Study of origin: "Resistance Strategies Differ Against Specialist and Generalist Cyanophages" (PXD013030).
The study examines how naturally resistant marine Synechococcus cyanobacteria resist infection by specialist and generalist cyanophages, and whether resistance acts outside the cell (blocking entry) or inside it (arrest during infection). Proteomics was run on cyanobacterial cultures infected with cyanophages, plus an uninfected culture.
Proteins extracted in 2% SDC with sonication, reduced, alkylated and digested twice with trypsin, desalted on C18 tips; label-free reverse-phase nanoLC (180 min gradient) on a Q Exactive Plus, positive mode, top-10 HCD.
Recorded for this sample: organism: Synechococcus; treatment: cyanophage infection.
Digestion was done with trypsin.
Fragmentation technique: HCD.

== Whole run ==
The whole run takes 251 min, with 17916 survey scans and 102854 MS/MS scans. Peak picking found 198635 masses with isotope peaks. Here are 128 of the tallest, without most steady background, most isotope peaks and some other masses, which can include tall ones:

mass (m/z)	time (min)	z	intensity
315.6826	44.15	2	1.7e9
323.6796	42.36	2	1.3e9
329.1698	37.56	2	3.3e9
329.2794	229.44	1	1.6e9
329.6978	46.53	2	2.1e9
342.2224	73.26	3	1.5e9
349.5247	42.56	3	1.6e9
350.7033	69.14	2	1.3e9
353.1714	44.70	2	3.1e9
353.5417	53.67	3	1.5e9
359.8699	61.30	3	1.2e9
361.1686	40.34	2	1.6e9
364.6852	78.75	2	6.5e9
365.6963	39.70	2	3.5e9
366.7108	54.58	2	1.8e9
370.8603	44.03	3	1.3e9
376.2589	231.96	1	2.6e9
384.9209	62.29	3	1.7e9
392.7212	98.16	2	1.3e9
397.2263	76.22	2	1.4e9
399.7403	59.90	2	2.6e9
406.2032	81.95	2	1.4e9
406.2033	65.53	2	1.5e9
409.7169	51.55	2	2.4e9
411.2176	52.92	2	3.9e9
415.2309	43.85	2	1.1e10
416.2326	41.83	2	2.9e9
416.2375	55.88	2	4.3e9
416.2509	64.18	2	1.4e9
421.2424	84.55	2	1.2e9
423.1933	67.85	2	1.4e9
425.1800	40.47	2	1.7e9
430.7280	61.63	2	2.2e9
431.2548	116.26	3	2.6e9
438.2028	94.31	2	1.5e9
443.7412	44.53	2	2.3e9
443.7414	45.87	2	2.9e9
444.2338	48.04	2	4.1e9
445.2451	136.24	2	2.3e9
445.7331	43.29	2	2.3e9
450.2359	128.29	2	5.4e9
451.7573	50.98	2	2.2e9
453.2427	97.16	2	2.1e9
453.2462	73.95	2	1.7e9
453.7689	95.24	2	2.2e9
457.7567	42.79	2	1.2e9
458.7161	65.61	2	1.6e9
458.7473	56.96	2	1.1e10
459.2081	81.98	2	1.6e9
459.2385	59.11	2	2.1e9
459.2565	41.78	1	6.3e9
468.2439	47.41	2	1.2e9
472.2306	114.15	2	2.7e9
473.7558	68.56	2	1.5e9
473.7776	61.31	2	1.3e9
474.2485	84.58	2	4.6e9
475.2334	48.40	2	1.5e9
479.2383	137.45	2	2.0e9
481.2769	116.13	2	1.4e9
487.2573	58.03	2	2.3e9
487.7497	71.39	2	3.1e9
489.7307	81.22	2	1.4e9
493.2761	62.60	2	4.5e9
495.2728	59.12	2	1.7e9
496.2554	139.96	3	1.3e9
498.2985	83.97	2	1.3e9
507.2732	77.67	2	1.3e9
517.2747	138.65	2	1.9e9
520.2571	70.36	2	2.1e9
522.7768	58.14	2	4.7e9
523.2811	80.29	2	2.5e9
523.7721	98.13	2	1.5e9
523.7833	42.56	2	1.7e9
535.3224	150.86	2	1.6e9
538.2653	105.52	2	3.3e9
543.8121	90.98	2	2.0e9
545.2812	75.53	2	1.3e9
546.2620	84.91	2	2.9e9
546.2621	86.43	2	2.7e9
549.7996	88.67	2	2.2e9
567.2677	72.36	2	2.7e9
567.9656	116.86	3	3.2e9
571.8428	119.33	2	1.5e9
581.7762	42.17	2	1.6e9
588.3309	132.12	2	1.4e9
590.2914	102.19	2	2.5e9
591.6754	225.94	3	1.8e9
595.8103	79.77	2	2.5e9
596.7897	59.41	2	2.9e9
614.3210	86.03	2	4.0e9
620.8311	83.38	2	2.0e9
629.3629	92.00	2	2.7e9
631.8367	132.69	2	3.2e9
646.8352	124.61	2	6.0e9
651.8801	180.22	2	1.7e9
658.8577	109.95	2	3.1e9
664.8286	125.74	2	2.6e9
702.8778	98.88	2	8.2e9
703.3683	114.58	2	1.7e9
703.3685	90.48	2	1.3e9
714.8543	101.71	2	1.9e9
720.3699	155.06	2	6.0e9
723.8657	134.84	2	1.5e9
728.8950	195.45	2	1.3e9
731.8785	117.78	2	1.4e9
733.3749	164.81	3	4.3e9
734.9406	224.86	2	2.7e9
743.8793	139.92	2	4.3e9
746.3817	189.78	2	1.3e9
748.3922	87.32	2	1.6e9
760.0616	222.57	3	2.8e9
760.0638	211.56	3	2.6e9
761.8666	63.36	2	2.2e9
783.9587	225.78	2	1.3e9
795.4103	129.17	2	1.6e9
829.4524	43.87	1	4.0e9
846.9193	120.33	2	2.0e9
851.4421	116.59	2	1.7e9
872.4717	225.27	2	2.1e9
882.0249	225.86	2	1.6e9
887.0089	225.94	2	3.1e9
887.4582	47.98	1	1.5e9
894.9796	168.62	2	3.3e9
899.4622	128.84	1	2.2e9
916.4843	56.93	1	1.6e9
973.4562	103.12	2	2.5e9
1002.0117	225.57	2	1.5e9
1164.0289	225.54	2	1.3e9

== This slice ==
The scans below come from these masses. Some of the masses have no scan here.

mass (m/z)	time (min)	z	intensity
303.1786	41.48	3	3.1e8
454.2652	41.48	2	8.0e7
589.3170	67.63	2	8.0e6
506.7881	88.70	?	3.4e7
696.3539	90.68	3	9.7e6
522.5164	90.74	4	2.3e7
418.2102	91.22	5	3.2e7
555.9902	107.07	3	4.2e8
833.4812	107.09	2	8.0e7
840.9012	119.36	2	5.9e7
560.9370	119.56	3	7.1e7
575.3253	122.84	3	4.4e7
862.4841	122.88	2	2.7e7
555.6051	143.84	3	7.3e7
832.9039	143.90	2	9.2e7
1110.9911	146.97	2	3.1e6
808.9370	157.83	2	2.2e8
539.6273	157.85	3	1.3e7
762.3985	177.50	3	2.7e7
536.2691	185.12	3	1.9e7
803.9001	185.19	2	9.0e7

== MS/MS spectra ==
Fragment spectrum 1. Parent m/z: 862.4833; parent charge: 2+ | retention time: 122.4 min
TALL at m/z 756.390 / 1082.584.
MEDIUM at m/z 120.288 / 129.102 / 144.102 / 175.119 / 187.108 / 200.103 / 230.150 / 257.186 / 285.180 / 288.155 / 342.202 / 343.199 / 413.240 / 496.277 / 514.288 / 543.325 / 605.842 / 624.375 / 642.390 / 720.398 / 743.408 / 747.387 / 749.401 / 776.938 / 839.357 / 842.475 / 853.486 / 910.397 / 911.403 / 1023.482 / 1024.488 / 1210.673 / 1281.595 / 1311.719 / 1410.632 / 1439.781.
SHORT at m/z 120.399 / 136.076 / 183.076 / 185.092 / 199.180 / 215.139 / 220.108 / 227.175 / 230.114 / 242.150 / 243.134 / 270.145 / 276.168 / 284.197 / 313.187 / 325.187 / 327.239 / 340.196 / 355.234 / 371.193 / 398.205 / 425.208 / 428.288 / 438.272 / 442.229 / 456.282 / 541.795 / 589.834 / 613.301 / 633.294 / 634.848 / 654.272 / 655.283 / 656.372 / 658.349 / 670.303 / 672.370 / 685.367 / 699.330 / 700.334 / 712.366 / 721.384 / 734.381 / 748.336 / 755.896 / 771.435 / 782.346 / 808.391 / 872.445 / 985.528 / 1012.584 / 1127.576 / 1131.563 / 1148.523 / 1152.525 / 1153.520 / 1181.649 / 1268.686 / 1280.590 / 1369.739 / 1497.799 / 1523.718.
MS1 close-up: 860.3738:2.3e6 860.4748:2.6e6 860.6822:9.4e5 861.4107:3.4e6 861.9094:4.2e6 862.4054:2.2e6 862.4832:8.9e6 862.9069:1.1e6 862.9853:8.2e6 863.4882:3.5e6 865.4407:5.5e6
Potential peptides: unknown

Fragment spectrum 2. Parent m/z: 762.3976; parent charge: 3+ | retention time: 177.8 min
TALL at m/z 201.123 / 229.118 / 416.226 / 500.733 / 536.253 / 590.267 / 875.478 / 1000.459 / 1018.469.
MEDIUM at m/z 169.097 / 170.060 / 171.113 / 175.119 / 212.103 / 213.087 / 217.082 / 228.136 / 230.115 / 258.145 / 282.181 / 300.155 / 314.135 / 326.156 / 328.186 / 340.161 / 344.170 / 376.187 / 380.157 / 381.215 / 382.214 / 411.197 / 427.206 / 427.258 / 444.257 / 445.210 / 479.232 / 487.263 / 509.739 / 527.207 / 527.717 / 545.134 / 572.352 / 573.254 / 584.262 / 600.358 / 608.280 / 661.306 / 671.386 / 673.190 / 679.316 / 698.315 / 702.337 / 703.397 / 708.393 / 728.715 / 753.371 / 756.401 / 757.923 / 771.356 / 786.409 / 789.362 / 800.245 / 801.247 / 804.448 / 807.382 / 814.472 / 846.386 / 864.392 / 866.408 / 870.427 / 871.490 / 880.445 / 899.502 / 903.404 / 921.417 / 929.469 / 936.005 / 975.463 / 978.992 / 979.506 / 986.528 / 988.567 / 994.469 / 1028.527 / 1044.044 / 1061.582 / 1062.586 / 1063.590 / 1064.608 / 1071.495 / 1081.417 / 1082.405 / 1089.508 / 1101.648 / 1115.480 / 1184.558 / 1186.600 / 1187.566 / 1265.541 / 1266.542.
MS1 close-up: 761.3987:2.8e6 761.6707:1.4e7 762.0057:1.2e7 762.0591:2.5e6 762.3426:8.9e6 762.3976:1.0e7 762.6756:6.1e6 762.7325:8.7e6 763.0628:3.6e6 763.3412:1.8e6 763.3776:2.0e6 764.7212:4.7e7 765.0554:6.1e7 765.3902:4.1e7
Potential peptides: not identified

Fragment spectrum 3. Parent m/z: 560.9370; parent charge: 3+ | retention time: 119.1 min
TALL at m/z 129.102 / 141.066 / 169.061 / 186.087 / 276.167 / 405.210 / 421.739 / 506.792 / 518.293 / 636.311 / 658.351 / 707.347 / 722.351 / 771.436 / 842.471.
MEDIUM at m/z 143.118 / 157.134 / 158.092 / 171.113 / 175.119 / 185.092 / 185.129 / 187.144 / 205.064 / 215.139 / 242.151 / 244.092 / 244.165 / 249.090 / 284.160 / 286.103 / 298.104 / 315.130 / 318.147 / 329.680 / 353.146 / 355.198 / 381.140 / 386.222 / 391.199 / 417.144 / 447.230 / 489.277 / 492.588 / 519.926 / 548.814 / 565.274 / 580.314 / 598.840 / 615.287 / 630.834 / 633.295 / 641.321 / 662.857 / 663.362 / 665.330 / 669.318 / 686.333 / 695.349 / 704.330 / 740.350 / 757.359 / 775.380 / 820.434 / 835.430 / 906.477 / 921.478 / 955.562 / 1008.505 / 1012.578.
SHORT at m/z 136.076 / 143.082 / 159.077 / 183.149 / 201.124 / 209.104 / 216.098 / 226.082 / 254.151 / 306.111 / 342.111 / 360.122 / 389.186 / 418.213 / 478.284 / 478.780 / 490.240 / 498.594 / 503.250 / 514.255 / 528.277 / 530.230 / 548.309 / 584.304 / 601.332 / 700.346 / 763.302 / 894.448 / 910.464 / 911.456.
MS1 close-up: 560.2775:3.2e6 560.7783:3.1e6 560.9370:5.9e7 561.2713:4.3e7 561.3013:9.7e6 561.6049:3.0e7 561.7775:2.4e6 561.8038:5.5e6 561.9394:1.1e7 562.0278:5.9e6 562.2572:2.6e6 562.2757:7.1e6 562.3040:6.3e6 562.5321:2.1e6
Potential peptides:
- [Acetyl]-ANETM[Oxidation]GIALGM[Oxidation]IETR - 99%
Identified fragments:
158.092 y1-NH3
175.119 y1
276.167 y2
405.210 y3
518.293 y4
601.332 y5-CH4SO
658.351 y6-CH4SO
665.330 y5
722.351 y6
771.436 y7-CH4SO
835.430 y7
842.471 y8-CH4SO
906.477 y8
955.562 y9-CH4SO
1012.578 y10-CH4SO

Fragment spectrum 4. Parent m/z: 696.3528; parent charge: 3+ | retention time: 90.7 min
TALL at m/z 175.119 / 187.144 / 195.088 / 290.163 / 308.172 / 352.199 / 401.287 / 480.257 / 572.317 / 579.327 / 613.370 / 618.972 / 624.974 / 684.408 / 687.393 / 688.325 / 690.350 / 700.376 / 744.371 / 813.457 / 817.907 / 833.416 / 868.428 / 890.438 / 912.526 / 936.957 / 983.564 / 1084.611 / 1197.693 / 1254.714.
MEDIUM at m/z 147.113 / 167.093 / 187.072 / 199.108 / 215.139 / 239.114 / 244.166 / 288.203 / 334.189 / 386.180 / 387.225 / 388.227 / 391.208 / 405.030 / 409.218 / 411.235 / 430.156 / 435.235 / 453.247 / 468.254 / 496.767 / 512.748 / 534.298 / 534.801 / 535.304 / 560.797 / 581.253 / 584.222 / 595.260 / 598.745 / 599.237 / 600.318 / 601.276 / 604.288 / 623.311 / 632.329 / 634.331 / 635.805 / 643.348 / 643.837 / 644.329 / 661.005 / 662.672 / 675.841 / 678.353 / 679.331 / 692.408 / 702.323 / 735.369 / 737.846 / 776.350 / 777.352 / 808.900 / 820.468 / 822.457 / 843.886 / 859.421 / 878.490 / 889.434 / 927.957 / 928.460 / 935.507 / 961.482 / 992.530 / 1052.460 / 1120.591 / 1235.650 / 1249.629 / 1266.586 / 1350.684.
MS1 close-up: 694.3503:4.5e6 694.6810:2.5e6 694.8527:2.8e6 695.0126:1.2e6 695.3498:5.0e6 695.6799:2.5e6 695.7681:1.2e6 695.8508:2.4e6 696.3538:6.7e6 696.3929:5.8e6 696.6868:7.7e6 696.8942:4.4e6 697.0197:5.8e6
Potential peptides:
- TIHTFHTEGAGGGHAPDIIR - 99%
Identified fragments:
175.119 y1
187.144 a2
215.139 b2
288.203 y2
334.189 b3-H2O
352.199 b3
386.180 int. HTF
401.287 y3
411.235 y7^2
435.235 b4-H2O
453.247 b4
468.254 y9^2
496.767 y10^2
512.748 b9^2
560.797 y12^2
572.317 a5
600.318 b5
613.370 y5
624.974 y18^3
662.672 y19^3
675.841 y14^2
684.408 y6
690.350 p-H2O^3
702.323 b14^2
735.369 y15-H2O^2
737.846 b15^2
744.371 y15^2
808.900 y16-H2O^2
817.907 y16^2
843.886 b17^2
859.421 y17-H2O^2
868.428 y17^2
878.490 y8
927.957 y18-H2O^2
928.460 y18-H2O^2 M+1
935.507 y9
936.957 y18^2
992.530 y10
1120.591 y12
1249.629 y13
1266.586 b13
1350.684 y14

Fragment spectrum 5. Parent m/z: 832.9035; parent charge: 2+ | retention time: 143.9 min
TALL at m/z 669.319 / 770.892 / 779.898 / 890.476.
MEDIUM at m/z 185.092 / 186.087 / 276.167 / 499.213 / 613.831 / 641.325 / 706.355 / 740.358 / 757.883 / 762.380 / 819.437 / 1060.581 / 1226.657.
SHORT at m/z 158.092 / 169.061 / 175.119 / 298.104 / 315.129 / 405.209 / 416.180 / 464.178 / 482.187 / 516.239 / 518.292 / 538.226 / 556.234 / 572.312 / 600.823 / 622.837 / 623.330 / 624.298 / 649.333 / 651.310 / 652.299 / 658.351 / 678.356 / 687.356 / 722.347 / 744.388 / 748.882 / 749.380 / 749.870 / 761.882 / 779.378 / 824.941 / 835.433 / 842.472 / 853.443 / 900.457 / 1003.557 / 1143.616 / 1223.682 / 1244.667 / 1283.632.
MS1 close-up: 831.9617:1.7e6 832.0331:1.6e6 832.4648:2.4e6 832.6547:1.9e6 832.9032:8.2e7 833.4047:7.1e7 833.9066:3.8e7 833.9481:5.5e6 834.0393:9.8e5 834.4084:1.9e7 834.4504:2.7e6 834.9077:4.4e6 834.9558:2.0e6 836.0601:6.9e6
Relative to scan 3, this peptide measures about 16.00 Da lighter. Recurring here: scan 3's y1, y2, y3 and y4. Moved by the same mass: scan 3's y5 to 649.333, y6 to 706.355, y7 to 819.437, y8 to 890.476.
Potential peptides:
- [Acetyl]-ANETM[Oxidation]GIALGMIETR - 99%
Identified fragments:
158.092 y1-NH3
175.119 y1
276.167 y2
405.209 y3
518.292 y4
649.333 y5
706.355 y6
819.437 y7
890.476 y8
1003.557 y9
1060.581 y10
1143.616 y11-CH4SO
1244.667 y12-CH4SO

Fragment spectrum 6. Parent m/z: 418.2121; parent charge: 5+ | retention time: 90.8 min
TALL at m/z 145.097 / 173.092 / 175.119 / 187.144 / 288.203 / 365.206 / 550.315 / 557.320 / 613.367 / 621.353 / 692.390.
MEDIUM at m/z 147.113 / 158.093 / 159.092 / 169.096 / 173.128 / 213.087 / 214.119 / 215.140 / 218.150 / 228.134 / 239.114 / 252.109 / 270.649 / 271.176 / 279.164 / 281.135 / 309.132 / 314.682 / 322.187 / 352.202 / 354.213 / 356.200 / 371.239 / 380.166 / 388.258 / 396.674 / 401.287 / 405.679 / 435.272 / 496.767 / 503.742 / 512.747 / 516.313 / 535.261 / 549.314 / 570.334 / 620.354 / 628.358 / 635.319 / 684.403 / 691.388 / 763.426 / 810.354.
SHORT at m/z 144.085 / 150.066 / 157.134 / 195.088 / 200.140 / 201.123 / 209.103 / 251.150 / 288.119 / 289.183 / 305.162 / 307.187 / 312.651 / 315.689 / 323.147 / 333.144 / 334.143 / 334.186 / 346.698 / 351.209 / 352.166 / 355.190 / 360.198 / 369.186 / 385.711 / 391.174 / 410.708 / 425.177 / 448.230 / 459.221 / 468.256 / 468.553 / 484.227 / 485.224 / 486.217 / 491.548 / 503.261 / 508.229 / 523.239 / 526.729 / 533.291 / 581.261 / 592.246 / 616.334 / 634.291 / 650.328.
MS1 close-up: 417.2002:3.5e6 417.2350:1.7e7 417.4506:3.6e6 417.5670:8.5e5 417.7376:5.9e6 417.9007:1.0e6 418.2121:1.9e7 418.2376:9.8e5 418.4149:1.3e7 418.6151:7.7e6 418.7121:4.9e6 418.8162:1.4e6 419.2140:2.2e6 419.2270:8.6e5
Same neutral mass as scan 4, at another charge and at about the same time. Shared peaks include scan 4's b9^2, y1, y2, y3, y5, y6, y9^2 and y10^2.
Potential peptides:
- TIHTFHTEGAGGGHAPDIIR - 90%
Identified fragments:
158.093 y1-NH3
175.119 y1
187.144 a2
215.140 b2
252.109 int. GGH
271.176 y2-NH3
288.119 int. TEG
288.203 y2
307.187 y5^2
309.132 int. GGGH
323.147 int. GGHA
334.186 b3-H2O
352.202 b3
355.190 y11^3
369.186 b6^2
401.287 y3
410.708 b7-H2O^2
425.177 int. HTEG
468.256 y9^2
468.553 b14^3
496.767 y10^2
503.742 b9-H2O^2
512.747 b9^2
516.313 y4
523.239 int. HTFH
613.367 y5
684.403 y6

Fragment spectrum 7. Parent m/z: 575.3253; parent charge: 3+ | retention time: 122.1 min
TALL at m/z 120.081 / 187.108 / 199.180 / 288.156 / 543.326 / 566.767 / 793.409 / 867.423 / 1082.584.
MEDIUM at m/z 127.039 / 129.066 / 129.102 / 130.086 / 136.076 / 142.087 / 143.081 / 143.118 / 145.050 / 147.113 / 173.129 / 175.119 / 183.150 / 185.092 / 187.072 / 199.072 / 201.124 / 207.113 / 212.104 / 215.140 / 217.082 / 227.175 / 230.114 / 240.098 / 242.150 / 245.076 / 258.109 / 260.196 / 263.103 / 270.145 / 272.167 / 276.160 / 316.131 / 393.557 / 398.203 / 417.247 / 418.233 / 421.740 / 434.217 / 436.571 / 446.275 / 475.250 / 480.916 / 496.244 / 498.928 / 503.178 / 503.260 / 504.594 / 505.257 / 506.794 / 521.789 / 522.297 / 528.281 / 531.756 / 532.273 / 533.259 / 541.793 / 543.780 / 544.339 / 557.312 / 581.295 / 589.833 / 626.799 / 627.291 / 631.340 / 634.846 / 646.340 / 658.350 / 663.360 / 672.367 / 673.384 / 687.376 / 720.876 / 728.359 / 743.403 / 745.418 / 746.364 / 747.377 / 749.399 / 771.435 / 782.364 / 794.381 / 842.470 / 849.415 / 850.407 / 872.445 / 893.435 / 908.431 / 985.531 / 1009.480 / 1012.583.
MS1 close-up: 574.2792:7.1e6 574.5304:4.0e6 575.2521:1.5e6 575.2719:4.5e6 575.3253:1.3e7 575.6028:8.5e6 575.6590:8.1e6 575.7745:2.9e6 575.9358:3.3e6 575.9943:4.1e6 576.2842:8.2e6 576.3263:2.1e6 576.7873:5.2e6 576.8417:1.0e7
Potential peptides:
- LIGATK[Carboxymethyl]PLEAEPGTIR - 75%
Identified fragments:
175.119 y1
199.180 a2
212.104 int. GAT-H2O
227.175 b2
230.114 int. GAT
242.150 int. IGA
272.167 y5^2
446.275 y4
541.793 y10^2
543.326 y5
631.340 b12-NH3^2
634.846 y11^2
672.367 y6
743.403 y7
749.399 y14^2
872.445 y8
985.531 y9
1082.584 y10

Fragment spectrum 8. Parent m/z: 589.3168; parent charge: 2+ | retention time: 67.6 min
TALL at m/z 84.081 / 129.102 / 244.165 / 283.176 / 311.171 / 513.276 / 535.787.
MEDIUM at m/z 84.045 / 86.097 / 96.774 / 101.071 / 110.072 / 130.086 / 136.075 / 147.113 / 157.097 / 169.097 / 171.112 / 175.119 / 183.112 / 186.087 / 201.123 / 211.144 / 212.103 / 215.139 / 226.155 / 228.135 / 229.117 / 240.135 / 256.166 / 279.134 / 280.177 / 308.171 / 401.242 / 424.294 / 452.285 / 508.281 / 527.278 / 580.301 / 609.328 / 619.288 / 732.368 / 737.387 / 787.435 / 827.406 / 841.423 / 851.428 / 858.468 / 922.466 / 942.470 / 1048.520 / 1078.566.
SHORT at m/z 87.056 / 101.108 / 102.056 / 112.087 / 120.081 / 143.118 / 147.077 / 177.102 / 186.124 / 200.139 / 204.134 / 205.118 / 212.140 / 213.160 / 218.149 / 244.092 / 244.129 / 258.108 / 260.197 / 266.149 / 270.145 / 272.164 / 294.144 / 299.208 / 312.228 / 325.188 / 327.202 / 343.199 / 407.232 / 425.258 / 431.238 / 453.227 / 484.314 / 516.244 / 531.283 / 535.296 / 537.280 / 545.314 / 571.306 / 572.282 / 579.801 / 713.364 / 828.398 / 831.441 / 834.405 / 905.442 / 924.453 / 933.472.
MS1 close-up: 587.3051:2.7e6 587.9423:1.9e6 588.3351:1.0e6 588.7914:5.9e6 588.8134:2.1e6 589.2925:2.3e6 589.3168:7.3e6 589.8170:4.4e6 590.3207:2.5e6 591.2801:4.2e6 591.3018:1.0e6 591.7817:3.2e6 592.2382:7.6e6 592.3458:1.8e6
Potential peptides:
- VGVANQTTM[Oxidation]LK - 99%
Identified fragments:
84.045 immonium Q-NH3
84.081 immonium K-NH3
86.097 immonium L/I
87.056 immonium N
101.071 immonium Q
101.108 immonium K
129.102 a2
130.086 y1-NH3
147.113 y1
157.097 b2
228.135 int. GVA
256.166 b3
260.197 y2
299.208 a4
327.202 b4
407.232 y3
453.227 y8-NH3^2
508.281 y4
609.328 y5
737.387 y6
787.435 y7-CH4SO
834.405 y7-NH3
851.428 y7
858.468 y8-CH4SO
905.442 y8-NH3
922.466 y8
1078.566 y10

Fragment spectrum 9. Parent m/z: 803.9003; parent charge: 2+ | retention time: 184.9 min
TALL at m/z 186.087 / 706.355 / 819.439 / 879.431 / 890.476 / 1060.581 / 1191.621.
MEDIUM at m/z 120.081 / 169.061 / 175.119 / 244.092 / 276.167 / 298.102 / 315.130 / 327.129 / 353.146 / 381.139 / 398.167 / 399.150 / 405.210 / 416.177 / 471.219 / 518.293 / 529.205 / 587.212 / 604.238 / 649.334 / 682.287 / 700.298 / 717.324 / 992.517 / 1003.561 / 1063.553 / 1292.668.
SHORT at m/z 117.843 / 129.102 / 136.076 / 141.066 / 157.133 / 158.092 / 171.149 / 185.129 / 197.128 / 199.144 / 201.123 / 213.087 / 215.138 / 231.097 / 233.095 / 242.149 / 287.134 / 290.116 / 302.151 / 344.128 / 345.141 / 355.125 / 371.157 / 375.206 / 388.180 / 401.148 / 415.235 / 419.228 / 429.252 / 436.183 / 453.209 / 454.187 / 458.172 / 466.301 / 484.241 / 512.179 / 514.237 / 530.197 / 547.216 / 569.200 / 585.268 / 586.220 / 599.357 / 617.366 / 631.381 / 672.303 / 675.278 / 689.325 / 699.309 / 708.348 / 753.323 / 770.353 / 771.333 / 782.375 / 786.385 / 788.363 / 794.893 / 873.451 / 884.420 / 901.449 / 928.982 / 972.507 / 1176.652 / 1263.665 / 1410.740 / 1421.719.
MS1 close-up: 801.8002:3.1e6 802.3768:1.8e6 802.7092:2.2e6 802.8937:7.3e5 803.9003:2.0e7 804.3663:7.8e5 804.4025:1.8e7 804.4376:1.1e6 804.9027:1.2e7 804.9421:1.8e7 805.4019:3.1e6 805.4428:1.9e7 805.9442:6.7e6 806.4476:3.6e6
Compared with scan 5, the neutral mass is about 58.01 Da lighter. Shared peaks include that scan's y3, y4, y5, y6, y7, y8, y9 and y10.
Potential peptides:
- ANETMGIALGMIETR - 99%
Identified fragments:
157.133 int. IA-CO
158.092 a2
169.061 b2-NH3
175.119 y1
185.129 int. IA
186.087 b2
213.087 int. ET-H2O
231.097 int. ET
233.095 int. TM
242.149 int. GIA
244.092 int. NE
276.167 y2
287.134 a3
290.116 int. TMG
298.102 b3-NH3
302.151 int. MGI
315.130 b3
327.129 int. NET-H2O
345.141 int. NET
388.180 y3-NH3
398.167 b4-H2O
399.150 b4-NH3
405.210 y3
415.235 int. LGMI
416.177 b4
518.293 y4
529.205 b5-H2O
547.216 b5
587.212 b6-NH3
604.238 b6
649.334 y5
689.325 y6-NH3
699.309 b7-H2O
700.298 b7-NH3
706.355 y6
717.324 b7
770.353 b8-H2O
771.333 b8-NH3
788.363 b8
794.893 p-H2O^2
819.439 y7
873.451 y8-NH3
884.420 b9-NH3
890.476 y8
901.449 b9
1003.561 y9
1060.581 y10
1191.621 y11
1292.668 y12
1421.719 y13

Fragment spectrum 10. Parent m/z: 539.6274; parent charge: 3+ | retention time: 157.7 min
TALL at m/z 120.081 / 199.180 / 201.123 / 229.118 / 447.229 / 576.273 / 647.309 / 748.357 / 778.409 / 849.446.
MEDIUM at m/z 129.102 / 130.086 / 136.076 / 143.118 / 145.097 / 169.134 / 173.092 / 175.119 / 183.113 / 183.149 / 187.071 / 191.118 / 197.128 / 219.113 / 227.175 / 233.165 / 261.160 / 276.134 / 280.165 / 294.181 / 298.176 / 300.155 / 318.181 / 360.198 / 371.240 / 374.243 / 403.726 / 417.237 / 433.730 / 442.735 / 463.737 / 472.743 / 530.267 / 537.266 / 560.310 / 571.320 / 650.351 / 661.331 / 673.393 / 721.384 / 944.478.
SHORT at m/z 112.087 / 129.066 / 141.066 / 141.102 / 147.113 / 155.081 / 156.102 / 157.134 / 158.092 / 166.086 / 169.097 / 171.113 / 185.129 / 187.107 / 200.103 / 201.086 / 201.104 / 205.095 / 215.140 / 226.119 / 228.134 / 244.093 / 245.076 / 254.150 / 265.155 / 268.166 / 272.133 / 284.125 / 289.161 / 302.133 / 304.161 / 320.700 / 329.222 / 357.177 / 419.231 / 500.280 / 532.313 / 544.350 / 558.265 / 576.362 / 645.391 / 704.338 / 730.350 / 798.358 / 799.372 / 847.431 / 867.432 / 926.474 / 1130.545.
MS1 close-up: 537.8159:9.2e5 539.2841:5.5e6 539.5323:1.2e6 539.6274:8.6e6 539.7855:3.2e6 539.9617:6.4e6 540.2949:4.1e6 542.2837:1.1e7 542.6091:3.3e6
Potential peptides:
- IIFLGEPVTAESANR - 99%
Identified fragments:
112.087 immonium R-NH3
120.081 immonium F
158.092 y1-NH3
175.119 y1
199.180 a2
227.175 b2
272.133 y2-NH3
280.165 int. PVT-H2O
284.125 int. GEP
289.161 y2
298.176 int. PVT
300.155 int. LGE
302.133 int. TAE
318.181 int. FLG
360.198 y3
374.243 b3
447.229 y4
463.737 y9-H2O^2
472.743 y9^2
537.266 y10^2
544.350 b5
558.265 y5-H2O
576.273 y5
647.309 y6
673.393 b6
730.350 y7-H2O
748.357 y7
847.431 y8
926.474 y9-H2O
944.478 y9
1130.545 y11

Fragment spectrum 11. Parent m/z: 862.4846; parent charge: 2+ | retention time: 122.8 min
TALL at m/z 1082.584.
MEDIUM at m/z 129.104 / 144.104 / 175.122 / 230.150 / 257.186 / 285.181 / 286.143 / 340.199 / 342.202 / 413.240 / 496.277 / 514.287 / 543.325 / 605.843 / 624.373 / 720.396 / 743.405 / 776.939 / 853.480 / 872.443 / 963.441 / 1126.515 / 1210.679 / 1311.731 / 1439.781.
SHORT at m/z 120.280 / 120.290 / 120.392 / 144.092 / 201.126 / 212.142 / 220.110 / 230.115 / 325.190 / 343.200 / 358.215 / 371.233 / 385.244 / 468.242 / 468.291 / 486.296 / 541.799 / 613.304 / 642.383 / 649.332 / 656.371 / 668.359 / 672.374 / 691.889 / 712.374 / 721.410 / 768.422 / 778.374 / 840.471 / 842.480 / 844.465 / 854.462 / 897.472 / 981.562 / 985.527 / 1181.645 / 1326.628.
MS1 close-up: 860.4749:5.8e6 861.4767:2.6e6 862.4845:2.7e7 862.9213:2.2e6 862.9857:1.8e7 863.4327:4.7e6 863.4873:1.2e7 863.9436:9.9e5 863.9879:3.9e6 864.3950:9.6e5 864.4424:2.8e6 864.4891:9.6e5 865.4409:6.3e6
Potential peptides: none found

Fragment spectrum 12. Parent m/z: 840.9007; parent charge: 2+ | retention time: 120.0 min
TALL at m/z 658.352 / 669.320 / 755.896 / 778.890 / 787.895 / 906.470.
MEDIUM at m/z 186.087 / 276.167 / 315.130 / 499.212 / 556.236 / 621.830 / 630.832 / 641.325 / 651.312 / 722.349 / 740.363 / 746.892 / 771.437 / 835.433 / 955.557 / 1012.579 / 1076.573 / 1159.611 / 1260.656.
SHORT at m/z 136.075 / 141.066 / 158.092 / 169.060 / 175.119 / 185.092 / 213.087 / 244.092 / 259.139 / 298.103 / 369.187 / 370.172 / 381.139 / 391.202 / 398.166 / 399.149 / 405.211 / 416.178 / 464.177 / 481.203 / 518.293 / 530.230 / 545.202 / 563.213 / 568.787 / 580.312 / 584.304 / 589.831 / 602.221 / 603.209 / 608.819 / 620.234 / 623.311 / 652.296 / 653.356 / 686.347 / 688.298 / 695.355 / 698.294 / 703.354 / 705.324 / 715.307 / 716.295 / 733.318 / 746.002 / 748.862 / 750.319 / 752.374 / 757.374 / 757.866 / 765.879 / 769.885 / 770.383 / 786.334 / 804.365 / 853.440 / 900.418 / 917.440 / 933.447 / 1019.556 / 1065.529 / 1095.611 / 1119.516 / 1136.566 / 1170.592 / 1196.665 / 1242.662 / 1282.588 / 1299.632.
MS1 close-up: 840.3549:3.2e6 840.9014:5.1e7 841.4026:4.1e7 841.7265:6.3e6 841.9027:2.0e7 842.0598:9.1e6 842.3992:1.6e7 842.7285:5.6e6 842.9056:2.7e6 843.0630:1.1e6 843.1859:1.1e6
Same neutral mass as scan 3, at another charge. Recurring here: that scan's y1, y2, y3, y4, y6, y7 and y8.
Potential peptides:
- [Acetyl]-ANETM[Oxidation]GIALGM[Oxidation]IETR - 99%
Identified fragments:
158.092 y1-NH3
175.119 y1
259.139 y2-NH3
276.167 y2
405.211 y3
518.293 y4
658.352 y6-CH4SO
705.324 y6-NH3
722.349 y6
771.437 y7-CH4SO
835.433 y7
906.470 y8
955.557 y9-CH4SO
1012.579 y10-CH4SO
1019.556 y9
1076.573 y10
1159.611 y11-CH4SO
1260.656 y12-CH4SO

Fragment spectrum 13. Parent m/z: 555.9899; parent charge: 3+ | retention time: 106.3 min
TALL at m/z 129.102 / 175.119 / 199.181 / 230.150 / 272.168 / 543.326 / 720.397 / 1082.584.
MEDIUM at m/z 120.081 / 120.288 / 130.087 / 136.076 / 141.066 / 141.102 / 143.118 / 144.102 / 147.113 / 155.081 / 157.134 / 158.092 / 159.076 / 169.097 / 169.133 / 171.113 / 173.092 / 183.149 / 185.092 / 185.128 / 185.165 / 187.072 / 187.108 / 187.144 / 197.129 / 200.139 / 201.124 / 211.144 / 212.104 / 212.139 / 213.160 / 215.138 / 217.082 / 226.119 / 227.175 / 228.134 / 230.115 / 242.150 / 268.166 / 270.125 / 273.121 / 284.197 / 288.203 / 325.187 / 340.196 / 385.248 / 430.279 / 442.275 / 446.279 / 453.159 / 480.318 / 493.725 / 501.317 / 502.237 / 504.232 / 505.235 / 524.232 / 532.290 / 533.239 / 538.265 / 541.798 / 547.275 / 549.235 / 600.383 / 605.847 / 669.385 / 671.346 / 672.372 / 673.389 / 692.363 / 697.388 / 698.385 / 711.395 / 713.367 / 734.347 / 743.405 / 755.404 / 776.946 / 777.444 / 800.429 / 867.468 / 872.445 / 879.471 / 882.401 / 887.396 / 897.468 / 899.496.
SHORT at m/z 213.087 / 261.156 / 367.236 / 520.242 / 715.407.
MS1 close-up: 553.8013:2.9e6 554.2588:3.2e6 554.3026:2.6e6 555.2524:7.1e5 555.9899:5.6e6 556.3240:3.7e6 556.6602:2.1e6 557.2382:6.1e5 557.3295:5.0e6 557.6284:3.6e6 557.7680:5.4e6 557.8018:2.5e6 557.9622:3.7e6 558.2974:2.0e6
Potential peptides:
- LIGATKPLEAEPGTIR - 99%
Identified fragments:
158.092 y1-NH3
175.119 y1
199.181 a2
212.104 int. GAT-H2O
227.175 b2
230.115 int. GAT
242.150 int. IGA
272.168 y5^2
284.197 b3
288.203 y2
541.798 y10^2
543.326 y5
605.847 y11^2
672.372 y6
711.395 y14-H2O^2
720.397 y14^2
743.405 y7
776.946 y15^2
777.444 y15^2 M+1
872.445 y8
1082.584 y10

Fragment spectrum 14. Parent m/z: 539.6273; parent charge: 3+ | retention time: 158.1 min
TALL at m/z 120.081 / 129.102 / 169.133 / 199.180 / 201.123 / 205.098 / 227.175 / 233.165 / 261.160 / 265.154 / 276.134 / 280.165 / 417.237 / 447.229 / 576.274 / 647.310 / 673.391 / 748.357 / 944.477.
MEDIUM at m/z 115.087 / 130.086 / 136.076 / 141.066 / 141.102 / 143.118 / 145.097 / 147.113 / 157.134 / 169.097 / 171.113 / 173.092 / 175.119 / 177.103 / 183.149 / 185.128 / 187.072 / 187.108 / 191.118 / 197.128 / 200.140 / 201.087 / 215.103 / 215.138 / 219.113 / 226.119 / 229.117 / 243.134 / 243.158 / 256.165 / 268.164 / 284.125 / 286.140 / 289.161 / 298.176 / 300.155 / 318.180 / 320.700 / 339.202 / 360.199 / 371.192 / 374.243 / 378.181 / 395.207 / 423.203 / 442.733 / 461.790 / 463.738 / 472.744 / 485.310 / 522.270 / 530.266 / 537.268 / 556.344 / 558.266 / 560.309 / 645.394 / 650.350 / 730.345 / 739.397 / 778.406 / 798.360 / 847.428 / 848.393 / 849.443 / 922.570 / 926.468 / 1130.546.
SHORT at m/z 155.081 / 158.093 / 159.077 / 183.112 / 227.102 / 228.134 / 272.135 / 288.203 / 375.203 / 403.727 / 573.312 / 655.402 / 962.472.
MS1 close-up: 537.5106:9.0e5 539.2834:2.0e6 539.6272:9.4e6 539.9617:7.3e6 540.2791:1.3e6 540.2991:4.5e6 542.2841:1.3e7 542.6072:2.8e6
Same precursor as scan 10 and at about the same time. The peaks in common include scan 10's y5, y6, y7, y8, y9, y9^2, y10^2 and y11.
Potential peptides:
- IIFLGEPVTAESANR - 99%
Identified fragments:
120.081 immonium F
158.093 y1-NH3
175.119 y1
199.180 a2
227.175 b2
272.135 y2-NH3
280.165 int. PVT-H2O
284.125 int. GEP
289.161 y2
298.176 int. PVT
300.155 int. LGE
318.180 int. FLG
360.199 y3
374.243 b3
447.229 y4
463.738 y9-H2O^2
472.744 y9^2
537.268 y10^2
558.266 y5-H2O
576.274 y5
645.394 a6
647.310 y6
673.391 b6
730.345 y7-H2O
748.357 y7
847.428 y8
926.468 y9-H2O
944.477 y9
1130.546 y11

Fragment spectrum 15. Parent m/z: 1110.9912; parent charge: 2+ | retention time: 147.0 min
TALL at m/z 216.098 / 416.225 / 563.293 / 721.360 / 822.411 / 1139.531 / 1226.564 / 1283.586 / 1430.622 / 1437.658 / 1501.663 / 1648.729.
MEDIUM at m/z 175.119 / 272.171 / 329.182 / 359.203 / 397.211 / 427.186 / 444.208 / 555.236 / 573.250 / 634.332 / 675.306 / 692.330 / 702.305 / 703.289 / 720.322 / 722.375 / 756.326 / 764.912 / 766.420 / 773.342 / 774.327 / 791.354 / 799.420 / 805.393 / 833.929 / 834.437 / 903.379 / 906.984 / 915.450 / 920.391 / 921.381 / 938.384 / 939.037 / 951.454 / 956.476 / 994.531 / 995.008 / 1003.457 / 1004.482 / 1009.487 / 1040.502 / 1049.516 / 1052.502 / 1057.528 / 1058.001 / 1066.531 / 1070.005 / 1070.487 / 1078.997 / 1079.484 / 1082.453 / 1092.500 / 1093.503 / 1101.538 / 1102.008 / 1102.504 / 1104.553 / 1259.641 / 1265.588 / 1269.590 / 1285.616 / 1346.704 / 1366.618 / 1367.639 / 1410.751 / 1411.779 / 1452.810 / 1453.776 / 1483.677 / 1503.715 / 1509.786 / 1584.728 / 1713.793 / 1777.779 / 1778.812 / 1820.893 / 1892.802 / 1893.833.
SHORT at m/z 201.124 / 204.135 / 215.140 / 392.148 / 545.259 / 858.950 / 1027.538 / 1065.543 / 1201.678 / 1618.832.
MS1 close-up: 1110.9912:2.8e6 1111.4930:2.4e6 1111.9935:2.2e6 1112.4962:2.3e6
Potential peptides:
- TNLDEFAM[Oxidation]GSSTE[Methyl]TSAFGPTK - 30%
Identified fragments:
216.098 b2
329.182 b3
427.186 b4-NH3
444.208 b4
555.236 b5-H2O
573.250 b5
702.305 b6-H2O
703.289 b6-NH3
720.322 b6
773.342 b7-H2O
774.327 b7-NH3
791.354 b7
920.391 b8-H2O
921.381 b8-NH3
938.384 b8
1003.457 y19^2
1078.997 p-CH4SO^2
1082.453 b10
1102.008 p-H2O^2
1102.504 p-NH3^2
1265.588 y13-H2O
1283.586 y13
1430.622 y14
1483.677 y15-H2O
1501.663 y15
1648.729 y16
1713.793 y17-CH4SO
1777.779 y17
1892.802 y18

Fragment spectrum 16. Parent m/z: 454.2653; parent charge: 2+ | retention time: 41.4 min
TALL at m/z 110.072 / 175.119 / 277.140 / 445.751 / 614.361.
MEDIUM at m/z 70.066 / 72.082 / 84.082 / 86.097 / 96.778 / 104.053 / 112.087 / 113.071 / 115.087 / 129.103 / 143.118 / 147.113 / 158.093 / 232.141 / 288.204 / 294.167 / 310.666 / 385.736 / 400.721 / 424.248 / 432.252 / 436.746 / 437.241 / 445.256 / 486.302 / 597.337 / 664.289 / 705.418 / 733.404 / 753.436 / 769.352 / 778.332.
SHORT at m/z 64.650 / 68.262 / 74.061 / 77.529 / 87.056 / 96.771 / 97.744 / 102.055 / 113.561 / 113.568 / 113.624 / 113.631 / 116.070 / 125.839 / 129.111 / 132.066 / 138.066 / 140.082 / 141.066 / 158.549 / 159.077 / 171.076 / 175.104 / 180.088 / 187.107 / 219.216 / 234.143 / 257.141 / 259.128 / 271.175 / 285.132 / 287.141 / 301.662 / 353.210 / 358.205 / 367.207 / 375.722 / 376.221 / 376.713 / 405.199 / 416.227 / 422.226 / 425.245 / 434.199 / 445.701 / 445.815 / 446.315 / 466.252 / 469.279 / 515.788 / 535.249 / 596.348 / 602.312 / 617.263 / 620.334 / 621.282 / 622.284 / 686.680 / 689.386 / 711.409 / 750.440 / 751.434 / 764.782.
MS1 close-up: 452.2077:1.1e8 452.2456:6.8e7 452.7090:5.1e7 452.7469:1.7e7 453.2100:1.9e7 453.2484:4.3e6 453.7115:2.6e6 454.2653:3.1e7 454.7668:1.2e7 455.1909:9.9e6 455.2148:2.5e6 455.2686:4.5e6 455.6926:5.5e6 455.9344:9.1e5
Potential peptides:
- HRQPTIR - 95%
Identified fragments:
70.066 immonium P
74.061 immonium T
86.097 immonium L/I
110.072 immonium H
112.087 immonium R-NH3
158.093 y1-NH3
175.119 y1
271.175 y2-NH3
277.140 b2-NH3
288.204 y2
294.167 b2
301.662 b5-H2O^2
310.666 b5^2
358.205 b6-H2O^2
367.207 b6^2
385.736 y6^2
405.199 b3-NH3
422.226 b3
445.256 p-H2O^2
445.751 p-NH3^2
469.279 y4-NH3
486.302 y4
596.348 y5-H2O
597.337 y5-NH3
602.312 b5-H2O
614.361 y5
620.334 b5
705.418 a6
733.404 b6
753.436 y6-NH3

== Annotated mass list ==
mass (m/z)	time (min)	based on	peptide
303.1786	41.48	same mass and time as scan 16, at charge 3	HRQPTIR
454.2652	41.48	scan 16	HRQPTIR
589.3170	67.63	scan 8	VGVANQTTM[Oxidation]LK
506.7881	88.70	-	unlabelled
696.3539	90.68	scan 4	TIHTFHTEGAGGGHAPDIIR
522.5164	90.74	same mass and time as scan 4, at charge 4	TIHTFHTEGAGGGHAPDIIR
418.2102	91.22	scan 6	TIHTFHTEGAGGGHAPDIIR
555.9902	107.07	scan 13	LIGATKPLEAEPGTIR
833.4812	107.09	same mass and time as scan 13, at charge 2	LIGATKPLEAEPGTIR
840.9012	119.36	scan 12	[Acetyl]-ANETM[Oxidation]GIALGM[Oxidation]IETR
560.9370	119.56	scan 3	[Acetyl]-ANETM[Oxidation]GIALGM[Oxidation]IETR
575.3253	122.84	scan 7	LIGATK[Carboxymethyl]PLEAEPGTIR (uncertain)
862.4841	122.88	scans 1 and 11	unlabelled
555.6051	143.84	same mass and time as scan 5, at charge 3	[Acetyl]-ANETM[Oxidation]GIALGMIETR
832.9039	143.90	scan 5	[Acetyl]-ANETM[Oxidation]GIALGMIETR
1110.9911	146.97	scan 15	TNLDEFAM[Oxidation]GSSTE[Methyl]TSAFGPTK (only a guess)
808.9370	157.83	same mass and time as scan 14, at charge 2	IIFLGEPVTAESANR
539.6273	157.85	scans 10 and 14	IIFLGEPVTAESANR
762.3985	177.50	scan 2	unlabelled
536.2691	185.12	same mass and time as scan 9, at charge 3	ANETMGIALGMIETR
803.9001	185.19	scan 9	ANETMGIALGMIETR